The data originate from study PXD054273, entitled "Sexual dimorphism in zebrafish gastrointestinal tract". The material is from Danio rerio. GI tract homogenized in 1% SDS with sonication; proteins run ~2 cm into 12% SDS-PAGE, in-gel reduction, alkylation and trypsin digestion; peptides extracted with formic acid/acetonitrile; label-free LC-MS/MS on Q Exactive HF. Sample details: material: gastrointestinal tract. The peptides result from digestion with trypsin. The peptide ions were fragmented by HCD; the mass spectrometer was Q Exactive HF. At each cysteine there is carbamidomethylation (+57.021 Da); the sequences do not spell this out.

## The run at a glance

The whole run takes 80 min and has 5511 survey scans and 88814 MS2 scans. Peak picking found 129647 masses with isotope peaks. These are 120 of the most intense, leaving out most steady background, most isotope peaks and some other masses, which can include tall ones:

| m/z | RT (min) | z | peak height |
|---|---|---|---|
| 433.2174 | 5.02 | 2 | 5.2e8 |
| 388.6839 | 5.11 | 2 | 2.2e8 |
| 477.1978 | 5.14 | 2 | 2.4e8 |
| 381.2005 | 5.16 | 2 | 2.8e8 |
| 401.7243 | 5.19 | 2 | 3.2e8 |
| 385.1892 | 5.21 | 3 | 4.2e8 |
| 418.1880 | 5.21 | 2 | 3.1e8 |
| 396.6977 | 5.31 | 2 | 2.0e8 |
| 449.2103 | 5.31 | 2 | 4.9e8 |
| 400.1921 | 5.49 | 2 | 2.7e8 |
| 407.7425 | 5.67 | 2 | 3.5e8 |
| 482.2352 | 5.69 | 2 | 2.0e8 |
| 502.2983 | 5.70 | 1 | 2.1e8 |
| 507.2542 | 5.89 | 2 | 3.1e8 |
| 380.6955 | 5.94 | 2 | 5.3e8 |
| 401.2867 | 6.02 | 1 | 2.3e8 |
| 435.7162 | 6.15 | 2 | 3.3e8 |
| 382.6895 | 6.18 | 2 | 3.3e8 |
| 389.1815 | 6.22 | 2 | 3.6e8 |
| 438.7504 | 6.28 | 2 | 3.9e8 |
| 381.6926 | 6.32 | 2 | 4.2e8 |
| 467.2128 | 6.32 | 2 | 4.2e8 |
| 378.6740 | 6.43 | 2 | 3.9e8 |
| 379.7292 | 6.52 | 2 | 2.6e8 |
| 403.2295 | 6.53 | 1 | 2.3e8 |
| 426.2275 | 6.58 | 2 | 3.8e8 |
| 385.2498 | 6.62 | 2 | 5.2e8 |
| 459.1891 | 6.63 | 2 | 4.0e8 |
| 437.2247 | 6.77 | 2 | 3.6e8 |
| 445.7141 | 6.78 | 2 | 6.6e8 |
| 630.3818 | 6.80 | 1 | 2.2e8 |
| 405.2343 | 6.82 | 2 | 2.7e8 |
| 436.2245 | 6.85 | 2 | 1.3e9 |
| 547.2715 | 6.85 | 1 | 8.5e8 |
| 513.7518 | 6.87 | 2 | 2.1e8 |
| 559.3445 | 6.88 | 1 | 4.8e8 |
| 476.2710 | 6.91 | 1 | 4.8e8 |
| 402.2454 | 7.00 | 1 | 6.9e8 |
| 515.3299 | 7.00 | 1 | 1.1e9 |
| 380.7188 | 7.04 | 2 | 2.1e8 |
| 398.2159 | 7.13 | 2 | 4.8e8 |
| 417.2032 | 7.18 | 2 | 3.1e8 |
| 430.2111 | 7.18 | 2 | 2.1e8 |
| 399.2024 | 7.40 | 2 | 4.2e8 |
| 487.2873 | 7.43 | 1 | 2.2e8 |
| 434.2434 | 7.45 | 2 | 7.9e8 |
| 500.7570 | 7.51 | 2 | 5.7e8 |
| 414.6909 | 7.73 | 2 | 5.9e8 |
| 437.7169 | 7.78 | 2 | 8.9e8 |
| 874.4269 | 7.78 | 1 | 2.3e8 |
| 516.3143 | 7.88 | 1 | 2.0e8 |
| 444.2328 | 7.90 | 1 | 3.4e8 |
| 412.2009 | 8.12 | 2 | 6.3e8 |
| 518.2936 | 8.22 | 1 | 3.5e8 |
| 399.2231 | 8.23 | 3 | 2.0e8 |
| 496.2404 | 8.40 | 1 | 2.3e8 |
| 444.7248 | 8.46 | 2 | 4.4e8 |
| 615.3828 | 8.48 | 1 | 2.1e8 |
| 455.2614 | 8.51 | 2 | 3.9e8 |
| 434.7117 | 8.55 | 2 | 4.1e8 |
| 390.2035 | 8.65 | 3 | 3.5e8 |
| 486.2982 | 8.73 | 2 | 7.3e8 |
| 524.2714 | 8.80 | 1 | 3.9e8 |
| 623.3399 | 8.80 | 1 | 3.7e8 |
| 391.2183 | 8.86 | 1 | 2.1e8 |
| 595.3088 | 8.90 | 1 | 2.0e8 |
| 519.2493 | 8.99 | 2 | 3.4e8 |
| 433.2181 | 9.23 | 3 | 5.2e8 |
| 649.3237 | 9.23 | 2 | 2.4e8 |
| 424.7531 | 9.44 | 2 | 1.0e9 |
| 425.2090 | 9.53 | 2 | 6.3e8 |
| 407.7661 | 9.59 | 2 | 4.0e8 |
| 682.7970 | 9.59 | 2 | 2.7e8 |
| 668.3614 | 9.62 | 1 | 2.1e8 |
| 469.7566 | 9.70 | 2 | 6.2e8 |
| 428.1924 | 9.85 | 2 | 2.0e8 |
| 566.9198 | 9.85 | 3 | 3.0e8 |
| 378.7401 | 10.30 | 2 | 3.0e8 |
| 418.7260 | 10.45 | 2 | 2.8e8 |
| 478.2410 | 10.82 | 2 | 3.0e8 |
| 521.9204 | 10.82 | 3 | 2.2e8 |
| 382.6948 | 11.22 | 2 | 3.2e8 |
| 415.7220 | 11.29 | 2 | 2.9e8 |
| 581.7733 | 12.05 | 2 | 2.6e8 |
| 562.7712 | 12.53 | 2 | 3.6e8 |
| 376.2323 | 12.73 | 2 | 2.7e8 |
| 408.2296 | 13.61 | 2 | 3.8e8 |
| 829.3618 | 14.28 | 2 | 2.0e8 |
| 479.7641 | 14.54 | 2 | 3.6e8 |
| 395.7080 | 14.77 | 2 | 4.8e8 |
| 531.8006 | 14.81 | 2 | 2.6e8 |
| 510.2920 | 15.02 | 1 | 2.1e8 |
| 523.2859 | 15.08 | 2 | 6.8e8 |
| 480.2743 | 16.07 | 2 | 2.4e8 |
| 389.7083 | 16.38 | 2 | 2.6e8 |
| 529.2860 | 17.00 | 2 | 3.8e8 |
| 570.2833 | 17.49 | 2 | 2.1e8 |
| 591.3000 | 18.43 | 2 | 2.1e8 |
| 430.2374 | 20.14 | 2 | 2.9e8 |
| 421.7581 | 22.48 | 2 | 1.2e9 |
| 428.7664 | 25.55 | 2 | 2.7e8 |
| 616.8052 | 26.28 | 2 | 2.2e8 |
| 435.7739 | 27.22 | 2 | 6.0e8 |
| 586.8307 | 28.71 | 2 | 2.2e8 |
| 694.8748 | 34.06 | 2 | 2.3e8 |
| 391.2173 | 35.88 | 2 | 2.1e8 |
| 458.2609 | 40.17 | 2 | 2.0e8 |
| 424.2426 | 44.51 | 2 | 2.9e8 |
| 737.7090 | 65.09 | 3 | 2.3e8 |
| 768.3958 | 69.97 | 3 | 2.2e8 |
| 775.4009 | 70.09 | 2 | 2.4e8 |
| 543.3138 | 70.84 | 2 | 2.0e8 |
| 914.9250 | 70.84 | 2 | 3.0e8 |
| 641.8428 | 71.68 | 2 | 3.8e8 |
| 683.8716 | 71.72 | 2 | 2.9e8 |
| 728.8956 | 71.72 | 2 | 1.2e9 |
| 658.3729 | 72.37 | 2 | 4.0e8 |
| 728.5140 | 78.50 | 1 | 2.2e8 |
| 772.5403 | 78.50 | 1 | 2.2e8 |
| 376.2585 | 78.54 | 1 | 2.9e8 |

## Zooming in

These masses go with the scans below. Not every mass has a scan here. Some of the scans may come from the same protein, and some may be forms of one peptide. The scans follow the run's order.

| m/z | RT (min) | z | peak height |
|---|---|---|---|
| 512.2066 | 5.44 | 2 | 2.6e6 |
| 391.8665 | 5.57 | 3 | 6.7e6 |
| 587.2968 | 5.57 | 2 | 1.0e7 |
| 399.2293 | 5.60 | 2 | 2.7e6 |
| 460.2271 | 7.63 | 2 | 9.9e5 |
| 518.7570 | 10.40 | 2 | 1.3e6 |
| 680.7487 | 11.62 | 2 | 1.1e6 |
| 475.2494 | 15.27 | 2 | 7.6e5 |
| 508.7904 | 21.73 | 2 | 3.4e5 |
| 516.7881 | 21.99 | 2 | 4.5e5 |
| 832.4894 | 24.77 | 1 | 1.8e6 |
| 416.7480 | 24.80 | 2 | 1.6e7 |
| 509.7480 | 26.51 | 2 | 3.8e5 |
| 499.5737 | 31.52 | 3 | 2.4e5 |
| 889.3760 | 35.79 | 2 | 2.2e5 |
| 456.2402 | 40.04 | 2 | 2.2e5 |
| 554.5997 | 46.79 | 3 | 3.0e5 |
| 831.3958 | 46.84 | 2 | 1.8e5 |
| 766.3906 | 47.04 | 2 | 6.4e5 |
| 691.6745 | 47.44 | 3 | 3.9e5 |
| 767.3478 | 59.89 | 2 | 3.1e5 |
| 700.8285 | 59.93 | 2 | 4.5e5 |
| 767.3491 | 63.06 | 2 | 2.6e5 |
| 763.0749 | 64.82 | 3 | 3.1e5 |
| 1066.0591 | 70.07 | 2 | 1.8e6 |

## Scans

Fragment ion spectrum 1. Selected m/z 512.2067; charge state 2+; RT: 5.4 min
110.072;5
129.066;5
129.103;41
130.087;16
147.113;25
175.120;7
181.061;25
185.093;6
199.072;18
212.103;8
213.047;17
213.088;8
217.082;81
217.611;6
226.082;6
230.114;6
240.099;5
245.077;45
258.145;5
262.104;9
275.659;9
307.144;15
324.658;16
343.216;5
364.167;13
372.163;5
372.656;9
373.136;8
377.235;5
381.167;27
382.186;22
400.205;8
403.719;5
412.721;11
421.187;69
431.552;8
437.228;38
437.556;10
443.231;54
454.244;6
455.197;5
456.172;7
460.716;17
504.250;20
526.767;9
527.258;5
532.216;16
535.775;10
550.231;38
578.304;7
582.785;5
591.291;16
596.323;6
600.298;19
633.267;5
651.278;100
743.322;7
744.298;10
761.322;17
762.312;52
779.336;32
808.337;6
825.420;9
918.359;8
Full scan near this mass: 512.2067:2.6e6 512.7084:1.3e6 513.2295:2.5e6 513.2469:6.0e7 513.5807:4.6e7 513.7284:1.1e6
Peaks accounted for:
147.113 y1+
307.144 y2+
364.167 y3+
421.187 y4+
550.231 y5+
651.278 y6+
779.336 y7+
245.077 b2+
373.136 b3+
129.103 y1-H2O+
130.087 y1-NH3+
532.216 y5-H2O+
633.267 y6-H2O+
761.322 y7-H2O+
762.312 y7-NH3+
381.167 y7-H2O++
456.172 b4-H2O+
217.082 a2+
212.103 QT-H2O internal
230.114 QT internal
Suggested sequence: DEQTEGGCK (secure, 99%)
Protein: Uncharacterized protein LOC555481 (zgc:154142, A5PKM4)

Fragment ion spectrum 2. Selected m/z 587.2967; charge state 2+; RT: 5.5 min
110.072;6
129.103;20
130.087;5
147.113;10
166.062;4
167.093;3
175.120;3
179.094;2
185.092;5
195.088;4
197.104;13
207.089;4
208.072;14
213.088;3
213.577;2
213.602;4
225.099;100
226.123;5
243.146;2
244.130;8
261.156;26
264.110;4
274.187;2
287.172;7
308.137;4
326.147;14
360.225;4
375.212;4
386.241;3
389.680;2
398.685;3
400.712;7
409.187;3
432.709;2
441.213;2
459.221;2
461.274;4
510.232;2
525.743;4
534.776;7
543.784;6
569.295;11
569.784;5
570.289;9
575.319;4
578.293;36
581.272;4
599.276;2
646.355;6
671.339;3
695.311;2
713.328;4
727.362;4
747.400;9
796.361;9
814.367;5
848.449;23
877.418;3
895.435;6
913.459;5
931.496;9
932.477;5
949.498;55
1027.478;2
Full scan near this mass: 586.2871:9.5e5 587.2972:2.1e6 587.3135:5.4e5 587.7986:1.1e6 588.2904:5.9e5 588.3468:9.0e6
Peaks accounted for:
147.113 y1+
261.156 y2+
360.225 y3+
461.274 y4+
575.319 y5+
646.355 y6+
747.400 y7+
848.449 y8+
949.498 y9+
543.784 y10++
225.099 b2+
326.147 b3+
599.276 b6+
713.328 b7+
814.367 b8+
1027.478 b10+
129.103 y1-H2O+
130.087 y1-NH3+
243.146 y2-H2O+
244.130 y2-NH3+
931.496 y9-H2O+
932.477 y9-NH3+
534.776 y10-H2O++
207.089 b2-H2O+
308.137 b3-H2O+
409.187 b4-H2O+
510.232 b5-H2O+
581.272 b6-H2O+
695.311 b7-H2O+
796.361 b8-H2O+
398.685 b8-H2O++
895.435 b9-H2O+
197.104 a2+
578.293 precursor-H2O++
441.213 HTTT internal
110.072 immonium H
Suggested sequence: SHTTTANTVNK (secure, 99%)
Protein: Caveolae-associated protein 1b (cavin1b, A6NA21)

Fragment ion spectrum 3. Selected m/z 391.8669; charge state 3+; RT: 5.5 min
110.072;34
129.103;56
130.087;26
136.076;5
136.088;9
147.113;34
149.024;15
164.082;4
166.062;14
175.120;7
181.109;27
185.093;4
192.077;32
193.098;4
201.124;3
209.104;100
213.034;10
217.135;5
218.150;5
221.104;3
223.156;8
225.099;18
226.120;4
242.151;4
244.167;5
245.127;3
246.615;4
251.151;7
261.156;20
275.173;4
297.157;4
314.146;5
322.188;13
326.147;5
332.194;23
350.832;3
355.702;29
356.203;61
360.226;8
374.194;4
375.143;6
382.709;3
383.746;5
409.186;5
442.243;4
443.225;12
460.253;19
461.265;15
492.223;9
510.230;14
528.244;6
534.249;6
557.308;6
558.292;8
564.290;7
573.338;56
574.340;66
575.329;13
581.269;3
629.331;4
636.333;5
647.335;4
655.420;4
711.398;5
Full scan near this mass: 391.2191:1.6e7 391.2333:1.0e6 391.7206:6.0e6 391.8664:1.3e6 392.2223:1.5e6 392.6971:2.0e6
Same neutral mass as scan 2, at another charge and at about the same time. The peaks in common include that scan's b2+, b3+, y1+, y2+ and y3+.
Peaks accounted for:
147.113 y1+
261.156 y2+
360.226 y3+
225.099 b2+
326.147 b3+
528.244 b5+
129.103 y1-H2O+
130.087 y1-NH3+
557.308 y5-H2O+
558.292 y5-NH3+
629.331 y6-NH3+
409.186 b4-H2O+
510.230 b5-H2O+
581.269 b6-H2O+
110.072 immonium H
Suggested sequence: SHTTTANTVNK (secure, 99%)
Protein: Caveolae-associated protein 1b (cavin1b, A6NA21)

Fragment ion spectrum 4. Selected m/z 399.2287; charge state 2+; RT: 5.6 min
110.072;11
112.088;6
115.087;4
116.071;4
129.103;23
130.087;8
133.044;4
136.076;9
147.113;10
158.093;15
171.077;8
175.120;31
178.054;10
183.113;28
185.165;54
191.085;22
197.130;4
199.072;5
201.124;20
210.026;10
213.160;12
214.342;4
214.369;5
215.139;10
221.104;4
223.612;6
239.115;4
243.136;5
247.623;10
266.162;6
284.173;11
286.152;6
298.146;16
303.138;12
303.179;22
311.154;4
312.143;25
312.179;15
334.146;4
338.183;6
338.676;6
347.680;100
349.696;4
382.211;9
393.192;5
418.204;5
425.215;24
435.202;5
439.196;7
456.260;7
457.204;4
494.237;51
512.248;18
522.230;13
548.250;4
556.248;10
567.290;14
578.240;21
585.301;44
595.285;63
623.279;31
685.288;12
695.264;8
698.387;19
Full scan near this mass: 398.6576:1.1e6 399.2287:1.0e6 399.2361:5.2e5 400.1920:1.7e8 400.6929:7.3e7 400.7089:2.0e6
Peaks accounted for:
147.113 y1+
284.173 y2+
456.260 y4+
585.301 y5+
698.387 y6+
349.696 y6++
213.160 b2+
129.103 y1-H2O+
130.087 y1-NH3+
266.162 y2-H2O+
567.290 y5-H2O+
185.165 a2+
439.196 EATH internal
110.072 immonium H
Suggested sequence: VIEATHK (secure, 98%)
Protein: E3 ubiquitin/ISG15 ligase TRIM25-like isoform X2 (ftr30, A0AC58I1B9)

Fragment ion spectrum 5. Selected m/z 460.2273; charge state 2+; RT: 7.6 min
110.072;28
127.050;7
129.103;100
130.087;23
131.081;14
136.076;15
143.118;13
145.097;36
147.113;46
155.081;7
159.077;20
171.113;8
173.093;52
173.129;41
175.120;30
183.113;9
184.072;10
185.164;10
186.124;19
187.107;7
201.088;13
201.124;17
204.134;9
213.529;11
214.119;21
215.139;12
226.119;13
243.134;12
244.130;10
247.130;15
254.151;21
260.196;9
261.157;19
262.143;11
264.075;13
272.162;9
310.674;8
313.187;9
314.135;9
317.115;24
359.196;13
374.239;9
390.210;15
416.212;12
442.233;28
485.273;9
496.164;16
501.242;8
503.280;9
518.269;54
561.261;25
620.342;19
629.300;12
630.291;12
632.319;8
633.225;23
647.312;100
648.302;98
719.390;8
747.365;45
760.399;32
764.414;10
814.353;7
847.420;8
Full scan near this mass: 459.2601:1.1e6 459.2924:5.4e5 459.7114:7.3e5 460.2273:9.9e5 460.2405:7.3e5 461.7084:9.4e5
Peaks accounted for:
175.120 y1+
561.261 y5+
648.302 y6+
747.365 y7+
173.093 b2+
272.162 b3+
359.196 b4+
416.212 b5+
630.291 y6-H2O+
155.081 b2-H2O+
254.151 b3-H2O+
145.097 a2+
226.119 VSG-H2O internal
244.130 VSG internal
Suggested sequence: TAVSGAEER (secure, 99%)
Protein: E3 ubiquitin/ISG15 ligase TRIM25-like isoform X2 (ftr30, A0AC58I1B9)
Further peaks fit a co-eluting peptide: ASIEQQSR (2+, m/z 459.74): b2+ 159.077, y3+ 390.210, y4+ 518.269, y5+ 647.312, y6+ 760.399

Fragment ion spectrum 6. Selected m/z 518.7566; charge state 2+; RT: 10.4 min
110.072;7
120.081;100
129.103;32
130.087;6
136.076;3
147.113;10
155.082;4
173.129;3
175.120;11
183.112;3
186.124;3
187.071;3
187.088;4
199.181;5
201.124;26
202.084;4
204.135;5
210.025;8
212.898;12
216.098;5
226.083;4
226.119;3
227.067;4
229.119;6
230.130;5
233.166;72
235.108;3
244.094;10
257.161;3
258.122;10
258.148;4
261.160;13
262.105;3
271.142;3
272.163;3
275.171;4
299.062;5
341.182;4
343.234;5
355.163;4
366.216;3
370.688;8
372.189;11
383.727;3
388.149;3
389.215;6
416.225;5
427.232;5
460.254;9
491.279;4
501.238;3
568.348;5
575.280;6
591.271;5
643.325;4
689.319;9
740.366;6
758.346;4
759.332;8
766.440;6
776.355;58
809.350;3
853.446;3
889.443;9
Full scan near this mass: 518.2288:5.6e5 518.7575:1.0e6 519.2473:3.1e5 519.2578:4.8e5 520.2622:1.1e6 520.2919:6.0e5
Peaks accounted for:
147.113 y1+
275.171 y2+
389.215 y3+
460.254 y4+
575.280 y5+
689.319 y6+
776.355 y7+
889.443 y8+
261.160 b2+
129.103 y1-H2O+
130.087 y1-NH3+
257.161 y2-H2O+
258.148 y2-NH3+
372.189 y3-NH3+
758.346 y7-H2O+
759.332 y7-NH3+
233.166 a2+
173.129 LS-CO internal
183.112 LS-H2O internal
187.071 DA internal
201.124 LS internal
202.084 SN internal
388.149 SNDA internal
120.081 immonium F
Suggested sequence: FLSNDANQK (secure, 99%)
Protein: Uncharacterized protein LOC555481 (zgc:154142, A5PKM4)

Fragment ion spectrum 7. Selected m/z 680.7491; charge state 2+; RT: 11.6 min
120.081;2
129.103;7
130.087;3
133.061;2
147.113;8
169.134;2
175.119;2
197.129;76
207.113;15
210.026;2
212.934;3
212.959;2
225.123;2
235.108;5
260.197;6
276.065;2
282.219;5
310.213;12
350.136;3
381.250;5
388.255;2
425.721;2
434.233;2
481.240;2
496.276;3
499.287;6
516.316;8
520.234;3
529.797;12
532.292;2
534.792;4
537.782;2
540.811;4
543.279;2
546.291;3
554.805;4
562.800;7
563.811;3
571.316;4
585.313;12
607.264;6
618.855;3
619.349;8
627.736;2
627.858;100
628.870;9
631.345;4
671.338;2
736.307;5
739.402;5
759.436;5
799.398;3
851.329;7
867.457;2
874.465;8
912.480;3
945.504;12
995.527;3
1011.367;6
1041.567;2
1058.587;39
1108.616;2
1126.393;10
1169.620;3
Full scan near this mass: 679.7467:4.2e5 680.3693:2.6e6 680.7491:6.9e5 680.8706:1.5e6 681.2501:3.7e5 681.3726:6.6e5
Peaks accounted for:
175.119 y1+
520.234 y4+
607.264 y5+
736.307 y6+
851.329 y7+
1011.367 y8+
1126.393 y9+
235.108 b2+
350.136 b3+
207.113 a2+
120.081 immonium F
Suggested sequence: SFDCDESGQCR (probable, 90%)
Protein: Laminin subunit alpha-2 isoform X1 (lama2, A0AC58I1T2)

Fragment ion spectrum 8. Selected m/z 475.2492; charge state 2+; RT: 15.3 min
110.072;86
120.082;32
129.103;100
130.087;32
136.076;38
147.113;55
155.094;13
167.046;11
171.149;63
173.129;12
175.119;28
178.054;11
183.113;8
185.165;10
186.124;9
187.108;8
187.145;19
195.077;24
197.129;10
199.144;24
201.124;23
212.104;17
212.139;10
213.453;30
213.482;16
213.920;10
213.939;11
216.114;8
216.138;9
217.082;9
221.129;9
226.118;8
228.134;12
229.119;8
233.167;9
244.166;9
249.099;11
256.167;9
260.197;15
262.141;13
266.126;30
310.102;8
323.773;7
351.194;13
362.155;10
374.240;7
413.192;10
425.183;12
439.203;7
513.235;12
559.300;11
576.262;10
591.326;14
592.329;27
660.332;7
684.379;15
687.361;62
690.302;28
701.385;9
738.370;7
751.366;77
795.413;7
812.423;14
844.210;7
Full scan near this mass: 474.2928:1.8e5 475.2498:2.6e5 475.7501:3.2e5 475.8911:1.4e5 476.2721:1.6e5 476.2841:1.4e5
Peaks accounted for:
147.113 y1+
260.197 y2+
374.240 y3+
684.379 y5+
812.423 y6+
266.126 b2+
413.192 b3+
576.262 b4+
690.302 b5+
129.103 y1-H2O+
130.087 y1-NH3+
795.413 y6-NH3+
249.099 b2-NH3+
425.183 FYN internal
110.072 immonium H
120.082 immonium F
136.076 immonium Y
Suggested sequence: HQFYNIK (secure, 99%)
Protein: General transcription factor IIF subunit 2 (gtf2f2a, B8JHR3)

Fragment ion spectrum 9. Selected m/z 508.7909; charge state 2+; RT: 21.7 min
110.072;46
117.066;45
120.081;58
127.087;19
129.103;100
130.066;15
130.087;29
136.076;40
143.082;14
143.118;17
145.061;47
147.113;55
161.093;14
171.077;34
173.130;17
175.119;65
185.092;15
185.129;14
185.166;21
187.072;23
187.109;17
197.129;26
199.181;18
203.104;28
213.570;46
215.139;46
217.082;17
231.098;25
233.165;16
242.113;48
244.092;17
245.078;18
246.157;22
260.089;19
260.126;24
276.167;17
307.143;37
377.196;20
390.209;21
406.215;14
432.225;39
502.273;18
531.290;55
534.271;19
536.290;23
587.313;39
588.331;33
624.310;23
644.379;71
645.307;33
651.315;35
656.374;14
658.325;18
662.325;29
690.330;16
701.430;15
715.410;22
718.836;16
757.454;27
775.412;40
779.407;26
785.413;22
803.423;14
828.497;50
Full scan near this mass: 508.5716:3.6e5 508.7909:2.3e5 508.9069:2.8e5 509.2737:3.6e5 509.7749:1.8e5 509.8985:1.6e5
Peaks accounted for:
175.119 y1+
246.157 y2+
432.225 y4+
531.290 y5+
644.379 y6+
757.454 y7+
828.497 y8+
260.126 b3+
171.077 b2-H2O+
242.113 b3-H2O+
161.093 a2+
Suggested sequence: STAILVGEAR (secure, 99%)
Protein: Methylmalonate-semialdehyde/malonate-semialdehyde dehydrogenase [acylating], mitochondrial (aldh6a1, Q6DHT4)

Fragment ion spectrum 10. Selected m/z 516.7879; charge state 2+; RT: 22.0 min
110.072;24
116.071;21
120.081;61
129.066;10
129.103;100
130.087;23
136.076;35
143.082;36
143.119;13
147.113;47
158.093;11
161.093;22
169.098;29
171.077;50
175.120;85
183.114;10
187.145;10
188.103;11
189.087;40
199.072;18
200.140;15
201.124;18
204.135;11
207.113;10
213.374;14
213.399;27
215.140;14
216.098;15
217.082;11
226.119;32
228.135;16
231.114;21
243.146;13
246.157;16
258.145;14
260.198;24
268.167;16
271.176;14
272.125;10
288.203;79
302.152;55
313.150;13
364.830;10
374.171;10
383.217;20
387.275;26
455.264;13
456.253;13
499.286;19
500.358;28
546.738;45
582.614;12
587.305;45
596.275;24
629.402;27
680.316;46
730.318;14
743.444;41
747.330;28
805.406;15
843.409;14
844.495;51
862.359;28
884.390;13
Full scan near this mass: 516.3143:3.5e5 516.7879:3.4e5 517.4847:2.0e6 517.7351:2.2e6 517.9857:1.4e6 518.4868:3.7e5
Peaks accounted for:
175.120 y1+
288.203 y2+
387.275 y3+
500.358 y4+
629.402 y5+
743.444 y6+
844.495 y7+
189.087 b2+
158.093 y1-NH3+
271.176 y2-NH3+
171.077 b2-H2O+
272.125 b3-H2O+
161.093 a2+
Suggested sequence: STTNELVLR (secure, 99%)
Protein: Uncharacterized protein LOC555481 (zgc:154142, A5PKM4)

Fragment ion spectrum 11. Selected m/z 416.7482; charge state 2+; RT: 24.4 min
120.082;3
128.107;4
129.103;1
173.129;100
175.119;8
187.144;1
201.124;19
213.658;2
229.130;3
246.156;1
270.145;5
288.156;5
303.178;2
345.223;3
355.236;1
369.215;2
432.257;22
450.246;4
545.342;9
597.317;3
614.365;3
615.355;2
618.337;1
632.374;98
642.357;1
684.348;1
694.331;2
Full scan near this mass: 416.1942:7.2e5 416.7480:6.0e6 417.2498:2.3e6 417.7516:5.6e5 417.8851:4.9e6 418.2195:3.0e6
Peaks accounted for:
175.119 y1+
246.156 y2+
345.223 y3+
432.257 y4+
545.342 y5+
632.374 y6+
201.124 b2+
288.156 b3+
229.130 y2-NH3+
614.365 y6-H2O+
270.145 b3-H2O+
173.129 a2+
Suggested sequence: SISISVAR (probable, 95%)
Protein: Keratin, type II cytoskeletal 1 (KRT1, P04264, Homo sapiens) (or a close relative), a common contaminant

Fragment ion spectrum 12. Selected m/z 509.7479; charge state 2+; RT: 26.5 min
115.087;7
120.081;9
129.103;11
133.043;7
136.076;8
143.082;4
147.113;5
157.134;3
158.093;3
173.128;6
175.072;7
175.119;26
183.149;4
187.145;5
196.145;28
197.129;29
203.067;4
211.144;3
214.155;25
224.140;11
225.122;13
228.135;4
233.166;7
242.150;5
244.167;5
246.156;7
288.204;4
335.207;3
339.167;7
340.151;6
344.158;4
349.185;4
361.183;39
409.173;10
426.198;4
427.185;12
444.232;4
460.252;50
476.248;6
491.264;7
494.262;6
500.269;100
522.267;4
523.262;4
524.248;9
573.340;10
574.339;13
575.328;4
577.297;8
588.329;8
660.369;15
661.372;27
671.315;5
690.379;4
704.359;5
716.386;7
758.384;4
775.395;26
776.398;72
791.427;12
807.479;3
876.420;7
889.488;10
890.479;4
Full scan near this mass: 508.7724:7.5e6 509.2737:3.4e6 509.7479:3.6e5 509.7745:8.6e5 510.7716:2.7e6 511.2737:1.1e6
Peaks accounted for:
175.119 y1+
288.204 y2+
588.329 y4+
716.386 y5+
876.420 y6+
143.082 b2+
158.093 y1-NH3+
115.087 a2+
133.043 immonium C(cam)
Suggested sequence: AACQWNIR (probable, 90%)
Protein: Uncharacterized protein LOC555481 (zgc:154142, A5PKM4)

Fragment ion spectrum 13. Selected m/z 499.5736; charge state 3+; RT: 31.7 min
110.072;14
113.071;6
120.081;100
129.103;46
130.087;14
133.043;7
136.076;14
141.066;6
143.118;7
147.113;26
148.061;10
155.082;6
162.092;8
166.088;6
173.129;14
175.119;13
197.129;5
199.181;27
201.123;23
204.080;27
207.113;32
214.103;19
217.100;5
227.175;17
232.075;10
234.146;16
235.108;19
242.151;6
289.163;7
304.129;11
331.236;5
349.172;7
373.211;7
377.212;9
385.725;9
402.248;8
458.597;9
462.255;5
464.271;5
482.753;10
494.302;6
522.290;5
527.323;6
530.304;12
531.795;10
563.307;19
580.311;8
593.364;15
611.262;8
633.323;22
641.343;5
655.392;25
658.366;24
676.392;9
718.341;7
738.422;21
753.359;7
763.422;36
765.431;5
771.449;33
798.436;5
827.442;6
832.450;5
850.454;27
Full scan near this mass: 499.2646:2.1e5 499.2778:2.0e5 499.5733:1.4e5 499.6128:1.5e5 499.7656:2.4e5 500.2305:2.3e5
Peaks accounted for:
175.119 y1+
289.163 y3+
402.248 y4+
655.392 y7+
827.442 y9+
482.753 y10++
633.323 y13++
232.075 b2+
133.043 a1+
204.080 a2+
611.262 PGFHGD internal
110.072 immonium H
120.081 immonium F
Suggested sequence: CAPGFHGDPGVLGGR (secure, 99%)
Protein: Laminin subunit alpha-2 isoform X1 (lama2, A0AC58I1T2)
Further peaks fit a co-eluting peptide: FSSLTLDSK (2+, m/z 499.26): y1+ 147.113, y2+ 234.146, b2+ 235.108, y3+ 349.172, y4+ 462.255, y5+ 563.307, y6+ 676.392, y7+ 763.422, y8+ 850.454

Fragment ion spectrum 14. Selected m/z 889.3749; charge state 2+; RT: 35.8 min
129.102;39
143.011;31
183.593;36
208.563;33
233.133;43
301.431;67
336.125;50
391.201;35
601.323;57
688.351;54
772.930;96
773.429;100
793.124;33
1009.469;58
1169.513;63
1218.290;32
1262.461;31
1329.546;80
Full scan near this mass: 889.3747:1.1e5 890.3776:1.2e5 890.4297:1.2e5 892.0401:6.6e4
Peaks accounted for:
601.323 y5+
688.351 y6+
1009.469 y9+
1169.513 y10+
1329.546 y11+
336.125 b3+
129.102 y1-H2O+
Suggested sequence: TSM[Oxidation]ICCGYTSPDELK (probable, 90%)
Protein: Uncharacterized protein LOC555481 (zgc:154142, A5PKM4)

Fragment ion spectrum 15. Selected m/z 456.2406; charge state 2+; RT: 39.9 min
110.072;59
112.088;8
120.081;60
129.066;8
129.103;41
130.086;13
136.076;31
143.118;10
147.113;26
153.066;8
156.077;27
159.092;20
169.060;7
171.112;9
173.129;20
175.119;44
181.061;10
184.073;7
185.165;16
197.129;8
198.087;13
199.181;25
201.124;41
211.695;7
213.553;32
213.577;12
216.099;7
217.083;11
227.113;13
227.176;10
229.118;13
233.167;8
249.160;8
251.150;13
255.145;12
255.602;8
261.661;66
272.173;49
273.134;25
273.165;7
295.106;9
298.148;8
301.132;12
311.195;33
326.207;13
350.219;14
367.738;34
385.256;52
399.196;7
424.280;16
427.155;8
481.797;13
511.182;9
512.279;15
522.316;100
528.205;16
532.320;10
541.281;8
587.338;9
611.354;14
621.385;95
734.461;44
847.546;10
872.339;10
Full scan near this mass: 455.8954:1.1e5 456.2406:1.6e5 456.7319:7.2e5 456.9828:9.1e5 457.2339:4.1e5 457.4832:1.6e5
Peaks accounted for:
156.077 y1+
227.113 y2+
298.148 y3+
399.196 y4+
512.279 y5+
611.354 y6+
301.132 b2+
273.134 a2+
110.072 immonium H
159.092 immonium W
Suggested sequence: NWVLTAAH (probable, 90%)
Protein: Uncharacterized protein LOC555481 (zgc:154142, A5PKM4)

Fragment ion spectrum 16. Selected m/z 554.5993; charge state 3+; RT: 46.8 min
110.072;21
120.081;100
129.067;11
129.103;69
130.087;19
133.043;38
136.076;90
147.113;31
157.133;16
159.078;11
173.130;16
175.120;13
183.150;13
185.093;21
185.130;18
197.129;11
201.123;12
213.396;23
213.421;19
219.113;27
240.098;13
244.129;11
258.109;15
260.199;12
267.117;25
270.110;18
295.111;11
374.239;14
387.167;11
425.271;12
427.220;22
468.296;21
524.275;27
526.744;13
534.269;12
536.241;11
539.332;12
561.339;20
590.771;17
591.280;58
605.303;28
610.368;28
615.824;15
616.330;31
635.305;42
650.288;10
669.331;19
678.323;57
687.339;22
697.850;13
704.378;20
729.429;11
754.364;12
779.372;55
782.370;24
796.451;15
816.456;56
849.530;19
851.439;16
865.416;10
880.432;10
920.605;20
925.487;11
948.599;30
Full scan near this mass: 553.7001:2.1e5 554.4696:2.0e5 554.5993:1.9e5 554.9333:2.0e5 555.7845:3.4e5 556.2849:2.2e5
Peaks accounted for:
147.113 y1+
260.199 y2+
374.239 y4+
534.269 y5+
678.323 y7+
779.372 y8+
880.432 y9+
244.129 b2+
635.305 b5+
782.370 b6+
129.103 y1-H2O+
130.087 y1-NH3+
865.416 b7-H2O+
120.081 immonium F
133.043 immonium C(cam)
136.076 immonium Y
Suggested sequence: KDIYDFTTSGCGGLK (secure, 99%)
Protein: Uncharacterized protein LOC555481 (zgc:154142, A5PKM4)

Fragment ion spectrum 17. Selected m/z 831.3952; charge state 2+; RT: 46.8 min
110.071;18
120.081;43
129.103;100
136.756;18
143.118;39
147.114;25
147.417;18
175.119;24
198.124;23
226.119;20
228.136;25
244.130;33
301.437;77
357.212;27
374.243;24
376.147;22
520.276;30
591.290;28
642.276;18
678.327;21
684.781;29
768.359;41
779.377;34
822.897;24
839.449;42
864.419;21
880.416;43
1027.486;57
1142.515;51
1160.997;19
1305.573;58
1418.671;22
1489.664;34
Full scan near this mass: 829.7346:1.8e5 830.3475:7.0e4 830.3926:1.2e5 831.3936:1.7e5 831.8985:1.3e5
Same neutral mass as scan 16, at another charge and at about the same time. Recurring here: scan 16's b2+, y1+, y4+, y7+, y8+ and y9+.
Peaks accounted for:
147.114 y1+
374.243 y4+
591.290 y6+
678.327 y7+
779.377 y8+
880.416 y9+
1027.486 y10+
1142.515 y11+
1305.573 y12+
1418.671 y13+
244.130 b2+
357.212 b3+
520.276 b4+
129.103 y1-H2O+
226.119 b2-H2O+
822.897 precursor-NH3++
228.136 GGL internal
120.081 immonium F
Suggested sequence: KDIYDFTTSGCGGLK (secure, 99%)
Protein: Uncharacterized protein LOC555481 (zgc:154142, A5PKM4)

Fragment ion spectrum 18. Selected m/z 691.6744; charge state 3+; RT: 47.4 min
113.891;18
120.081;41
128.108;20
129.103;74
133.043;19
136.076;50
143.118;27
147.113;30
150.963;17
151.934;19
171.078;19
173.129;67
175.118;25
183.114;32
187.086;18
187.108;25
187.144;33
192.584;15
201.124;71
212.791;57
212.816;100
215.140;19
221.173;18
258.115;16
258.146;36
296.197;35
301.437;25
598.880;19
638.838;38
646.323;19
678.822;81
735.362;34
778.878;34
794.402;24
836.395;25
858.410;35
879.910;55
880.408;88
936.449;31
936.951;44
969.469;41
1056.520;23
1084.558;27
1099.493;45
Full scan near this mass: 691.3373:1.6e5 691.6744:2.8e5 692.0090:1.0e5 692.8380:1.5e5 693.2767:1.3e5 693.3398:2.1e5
Peaks accounted for:
175.118 y1+
1099.493 y10+
678.822 y13++
735.362 y14++
778.878 y15++
836.395 y16++
879.910 y17++
936.449 y18++
201.124 b2+
183.114 b2-H2O+
296.197 b3-H2O+
173.129 a2+
258.146 SIG internal
133.043 immonium C(cam)
880.408 y17++ isotope
936.951 y18++ isotope
Suggested sequence: VTLSDSIGSLGTHCSTSPPR selected as M+1 (probable, 90%)
Protein: Uncharacterized protein LOC555481 (zgc:154142, A5PKM4)

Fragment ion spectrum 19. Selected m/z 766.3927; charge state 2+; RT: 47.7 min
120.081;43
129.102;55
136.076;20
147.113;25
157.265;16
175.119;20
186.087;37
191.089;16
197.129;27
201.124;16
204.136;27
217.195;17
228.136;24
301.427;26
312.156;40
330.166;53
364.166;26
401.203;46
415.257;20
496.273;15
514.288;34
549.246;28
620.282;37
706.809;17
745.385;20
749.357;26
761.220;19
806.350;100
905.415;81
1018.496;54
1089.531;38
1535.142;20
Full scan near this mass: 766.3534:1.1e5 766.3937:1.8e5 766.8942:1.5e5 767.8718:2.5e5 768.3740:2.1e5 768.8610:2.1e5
Peaks accounted for:
147.113 y1+
204.136 y2+
364.166 y3+
549.246 y5+
620.282 y6+
806.350 y8+
905.415 y9+
1018.496 y10+
1089.531 y11+
330.166 b3+
514.288 b5+
129.102 y1-H2O+
197.129 b2-H2O+
312.156 b3-H2O+
496.273 b5-H2O+
186.087 GQ internal
401.203 TDLA internal
Suggested sequence: ITDLAIVGEAGQCGK (secure, 99%)
Protein: Uncharacterized protein LOC555481 (zgc:154142, A5PKM4)

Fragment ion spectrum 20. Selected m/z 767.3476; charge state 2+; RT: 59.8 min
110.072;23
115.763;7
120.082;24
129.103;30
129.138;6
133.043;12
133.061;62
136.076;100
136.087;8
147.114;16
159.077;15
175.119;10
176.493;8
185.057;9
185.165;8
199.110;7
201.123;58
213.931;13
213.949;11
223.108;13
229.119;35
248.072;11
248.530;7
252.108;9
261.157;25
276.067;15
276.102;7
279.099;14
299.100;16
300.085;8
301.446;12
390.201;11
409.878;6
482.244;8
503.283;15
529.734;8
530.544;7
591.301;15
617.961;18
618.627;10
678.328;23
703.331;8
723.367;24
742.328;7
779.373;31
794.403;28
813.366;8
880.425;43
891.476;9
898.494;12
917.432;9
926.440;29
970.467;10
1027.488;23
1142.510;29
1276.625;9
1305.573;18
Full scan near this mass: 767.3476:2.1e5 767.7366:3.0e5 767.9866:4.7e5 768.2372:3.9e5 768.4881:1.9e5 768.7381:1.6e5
Against scan 17, this peptide measures about 128.10 Da lighter. Recurring here: scan 17's y1+, y6+, y7+, y8+, y9+, y10+, y11+ and y12+. Shifted by that mass: scan 17's b3+ to 229.119 (b2+ here).
Peaks accounted for:
147.114 y1+
591.301 y6+
678.328 y7+
779.373 y8+
880.425 y9+
1027.488 y10+
1142.510 y11+
1305.573 y12+
229.119 b2+
129.103 y1-H2O+
201.123 a2+
279.099 YD internal
120.082 immonium F
133.043 immonium C(cam)
136.076 immonium Y
Suggested sequence: DIYDFTTSGCGGLK (secure, 99%)
Protein: Uncharacterized protein LOC555481 (zgc:154142, A5PKM4)

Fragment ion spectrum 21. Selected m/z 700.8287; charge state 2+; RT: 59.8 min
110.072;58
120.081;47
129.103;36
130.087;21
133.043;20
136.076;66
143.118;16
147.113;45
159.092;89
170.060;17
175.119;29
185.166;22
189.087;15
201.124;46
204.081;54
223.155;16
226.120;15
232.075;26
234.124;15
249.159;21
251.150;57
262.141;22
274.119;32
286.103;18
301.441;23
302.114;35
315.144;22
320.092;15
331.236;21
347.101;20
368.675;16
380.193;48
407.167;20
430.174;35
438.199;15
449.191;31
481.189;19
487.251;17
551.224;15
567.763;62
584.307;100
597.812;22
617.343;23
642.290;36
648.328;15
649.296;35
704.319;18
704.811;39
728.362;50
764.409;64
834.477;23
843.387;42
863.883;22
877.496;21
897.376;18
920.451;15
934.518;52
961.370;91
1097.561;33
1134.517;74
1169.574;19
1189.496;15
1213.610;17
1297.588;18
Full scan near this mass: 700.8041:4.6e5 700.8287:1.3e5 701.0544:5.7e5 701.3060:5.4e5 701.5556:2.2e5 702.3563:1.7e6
Peaks accounted for:
147.113 y1+
331.236 y3+
834.477 y8+
1169.574 y11+
232.075 b2+
347.101 b3+
129.103 y1-H2O+
130.087 y1-NH3+
201.124 y2-NH3+
133.043 a1+
204.081 a2+
120.081 immonium F
136.076 immonium Y
Suggested sequence: CADGYFGDALIAK (favoured, 70%); alternatively other (outside chance, 30%)
Protein: Laminin subunit alpha-2 isoform X1 (lama2, A0AC58I1T2), if the peptide is right

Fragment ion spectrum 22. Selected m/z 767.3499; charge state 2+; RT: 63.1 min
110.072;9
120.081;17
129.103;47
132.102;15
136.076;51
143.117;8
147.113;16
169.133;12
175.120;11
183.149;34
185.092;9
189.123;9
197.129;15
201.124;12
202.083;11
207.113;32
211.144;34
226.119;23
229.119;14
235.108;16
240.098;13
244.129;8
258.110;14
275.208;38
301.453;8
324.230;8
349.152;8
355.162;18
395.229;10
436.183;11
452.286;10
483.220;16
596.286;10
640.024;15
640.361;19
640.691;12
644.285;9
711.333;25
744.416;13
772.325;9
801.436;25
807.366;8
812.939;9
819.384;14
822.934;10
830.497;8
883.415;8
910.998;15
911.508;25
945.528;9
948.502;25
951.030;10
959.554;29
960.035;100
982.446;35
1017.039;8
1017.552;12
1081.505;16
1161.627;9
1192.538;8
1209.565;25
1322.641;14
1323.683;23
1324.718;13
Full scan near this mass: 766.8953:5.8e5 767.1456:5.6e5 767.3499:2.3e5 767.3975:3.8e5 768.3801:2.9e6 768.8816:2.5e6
Peaks accounted for:
132.102 y1+
189.123 y2+
244.129 b2+
883.415 b7+
226.119 b2-H2O+
120.081 immonium F
136.076 immonium Y
Suggested sequence: KDIYDFTTSGCGGL (favoured, 65%); alternatively other (outside chance, 35%)
Protein: Uncharacterized protein LOC555481 (zgc:154142, A5PKM4), if the peptide is right

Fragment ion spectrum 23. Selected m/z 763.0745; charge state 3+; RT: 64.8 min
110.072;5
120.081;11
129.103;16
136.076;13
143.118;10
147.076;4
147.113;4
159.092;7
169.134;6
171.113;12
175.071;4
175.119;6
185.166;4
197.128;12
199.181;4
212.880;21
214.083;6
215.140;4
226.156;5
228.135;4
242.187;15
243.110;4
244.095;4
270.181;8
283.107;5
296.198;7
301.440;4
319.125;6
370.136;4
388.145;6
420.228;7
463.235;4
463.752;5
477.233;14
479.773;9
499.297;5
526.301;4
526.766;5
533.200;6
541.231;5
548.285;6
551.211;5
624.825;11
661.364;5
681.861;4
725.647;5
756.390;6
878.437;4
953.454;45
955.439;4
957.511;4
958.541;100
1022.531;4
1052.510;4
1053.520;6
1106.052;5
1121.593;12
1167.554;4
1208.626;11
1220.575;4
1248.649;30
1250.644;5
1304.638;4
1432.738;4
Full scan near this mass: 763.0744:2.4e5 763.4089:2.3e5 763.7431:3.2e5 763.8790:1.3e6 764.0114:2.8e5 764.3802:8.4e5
Peaks accounted for:
175.119 y1+
953.454 y7+
477.233 y7++
1052.510 y8+
526.766 y8++
1248.649 y10+
624.825 y10++
171.113 b2+
756.390 b7+
143.118 a2+
296.198 PVV internal
136.076 immonium Y
Suggested sequence: VAETLNQVALPVVPYETCKR (probable, 90%)
Protein: Uncharacterized protein LOC555481 (zgc:154142, A5PKM4)
Further peaks fit a co-eluting peptide: SSGSSYPSLLQCLK (2+, m/z 763.88): y1+ 147.113, b2+ 175.071, b4+ 319.125, y3+ 420.228, y4+ 548.285, y8+ 958.541

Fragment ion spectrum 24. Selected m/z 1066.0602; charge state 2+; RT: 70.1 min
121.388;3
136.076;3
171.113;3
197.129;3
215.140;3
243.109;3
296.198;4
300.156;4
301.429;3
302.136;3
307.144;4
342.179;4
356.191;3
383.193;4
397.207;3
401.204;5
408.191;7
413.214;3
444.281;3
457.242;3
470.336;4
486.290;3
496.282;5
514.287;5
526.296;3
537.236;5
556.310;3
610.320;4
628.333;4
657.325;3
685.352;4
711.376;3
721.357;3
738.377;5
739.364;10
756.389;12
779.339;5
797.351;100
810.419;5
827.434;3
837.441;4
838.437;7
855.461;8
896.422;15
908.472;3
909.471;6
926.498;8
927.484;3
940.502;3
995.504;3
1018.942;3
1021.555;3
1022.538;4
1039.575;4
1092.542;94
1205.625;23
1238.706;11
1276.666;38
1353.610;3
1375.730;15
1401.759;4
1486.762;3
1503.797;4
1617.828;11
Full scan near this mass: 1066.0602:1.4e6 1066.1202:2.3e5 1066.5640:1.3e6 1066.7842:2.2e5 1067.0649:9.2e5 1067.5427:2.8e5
Relative to scan 23, this peptide measures about 156.10 Da lighter. Shared peaks include that scan's b2+ and b7+. Moved by the same mass: that scan's y7+ to 797.351 (y6+ here), y8+ to 896.422 (y7+ here), y10+ to 1092.542 (y9+ here).
Peaks accounted for:
307.144 y2+
408.191 y3+
537.236 y4+
797.351 y6+
896.422 y7+
1092.542 y9+
1205.625 y10+
1276.666 y11+
1375.730 y12+
1503.797 y13+
1617.828 y14+
171.113 b2+
300.156 b3+
401.204 b4+
514.287 b5+
628.333 b6+
756.389 b7+
855.461 b8+
926.498 b9+
1039.575 b10+
779.339 y6-H2O+
1486.762 y13-NH3+
383.193 b4-H2O+
496.282 b5-H2O+
610.320 b6-H2O+
738.377 b7-H2O+
739.364 b7-NH3+
837.441 b8-H2O+
838.437 b8-NH3+
909.471 b9-NH3+
486.290 a5+
197.129 PV internal
215.140 TL internal
243.109 NQ internal
296.198 PVV internal
302.136 AET internal
342.179 NQV internal
356.191 LNQ internal
413.214 NQVA internal
457.242 TLNQ internal
556.310 PVVPY internal
685.352 PVVPYE internal
136.076 immonium Y
Suggested sequence: VAETLNQVALPVVPYETCK (secure, 99%)
Protein: Uncharacterized protein LOC555481 (zgc:154142, A5PKM4)

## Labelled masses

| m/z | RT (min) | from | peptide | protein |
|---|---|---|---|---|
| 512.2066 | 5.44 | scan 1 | DEQTEGGCK | Uncharacterized protein LOC555481 (A5PKM4) |
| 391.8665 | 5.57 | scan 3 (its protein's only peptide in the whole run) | SHTTTANTVNK | cavin1b (rests on one peptide) |
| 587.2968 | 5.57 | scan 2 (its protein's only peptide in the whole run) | SHTTTANTVNK | cavin1b (rests on one peptide) |
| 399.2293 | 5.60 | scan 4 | VIEATHK | ftr30 |
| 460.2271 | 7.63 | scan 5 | TAVSGAEER | ftr30 |
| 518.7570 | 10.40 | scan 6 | FLSNDANQK | Uncharacterized protein LOC555481 (A5PKM4) |
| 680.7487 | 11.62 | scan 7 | SFDCDESGQCR | lama2 |
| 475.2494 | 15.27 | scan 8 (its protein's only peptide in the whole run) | HQFYNIK | gtf2f2a (rests on one peptide) |
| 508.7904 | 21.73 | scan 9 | STAILVGEAR | aldh6a1 |
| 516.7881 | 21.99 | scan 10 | STTNELVLR | Uncharacterized protein LOC555481 (A5PKM4) |
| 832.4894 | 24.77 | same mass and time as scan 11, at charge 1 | SISISVAR | KRT1 of Homo sapiens (or a close relative), a contaminant |
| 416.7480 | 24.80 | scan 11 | SISISVAR | KRT1 of Homo sapiens (or a close relative), a contaminant |
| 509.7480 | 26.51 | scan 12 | AACQWNIR | Uncharacterized protein LOC555481 (A5PKM4) |
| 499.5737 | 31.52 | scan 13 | CAPGFHGDPGVLGGR | lama2 |
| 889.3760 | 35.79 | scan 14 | TSM[Oxidation]ICCGYTSPDELK | Uncharacterized protein LOC555481 (A5PKM4) |
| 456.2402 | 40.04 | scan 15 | NWVLTAAH | Uncharacterized protein LOC555481 (A5PKM4) |
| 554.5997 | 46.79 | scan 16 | KDIYDFTTSGCGGLK | Uncharacterized protein LOC555481 (A5PKM4) |
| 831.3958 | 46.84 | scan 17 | KDIYDFTTSGCGGLK | Uncharacterized protein LOC555481 (A5PKM4) |
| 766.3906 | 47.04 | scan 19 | ITDLAIVGEAGQCGK | Uncharacterized protein LOC555481 (A5PKM4) |
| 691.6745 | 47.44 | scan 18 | VTLSDSIGSLGTHCSTSPPR selected as M+1 | Uncharacterized protein LOC555481 (A5PKM4) |
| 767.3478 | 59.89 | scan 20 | DIYDFTTSGCGGLK | Uncharacterized protein LOC555481 (A5PKM4) |
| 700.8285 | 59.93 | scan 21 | CADGYFGDALIAK (uncertain) | lama2, if the peptide is right |
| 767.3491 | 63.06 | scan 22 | KDIYDFTTSGCGGL (uncertain) | Uncharacterized protein LOC555481 (A5PKM4), if the peptide is right |
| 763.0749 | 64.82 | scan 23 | VAETLNQVALPVVPYETCKR | Uncharacterized protein LOC555481 (A5PKM4) |
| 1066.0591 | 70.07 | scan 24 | VAETLNQVALPVVPYETCK | Uncharacterized protein LOC555481 (A5PKM4) |

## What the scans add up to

- Scans 1, 6, 10, 12, 14, 15, 16, 17, 18, 19, 20, 23 and 24: 12 peptides of Uncharacterized protein LOC555481 (zgc:154142, A5PKM4). These scans cover residues 43-51, 354-368, 520-528, 627-634, 738-757, 767-781, 840-854, 876-883, 910-929 and 1063-1071 of its 1090 residues. Scan 22 may belong here too.
- Scans 4 and 5: 2 peptides of E3 ubiquitin/ISG15 ligase TRIM25-like isoform X2 (ftr30, A0AC58I1B9). These scans cover residues 147-153 and 272-280 of its 562 residues.
- Scans 7 and 13: 2 peptides of Laminin subunit alpha-2 isoform X1 (lama2, A0AC58I1T2). These scans cover residues 1047-1057 and 1573-1587 of its 3211 residues. Scan 21 may belong here too.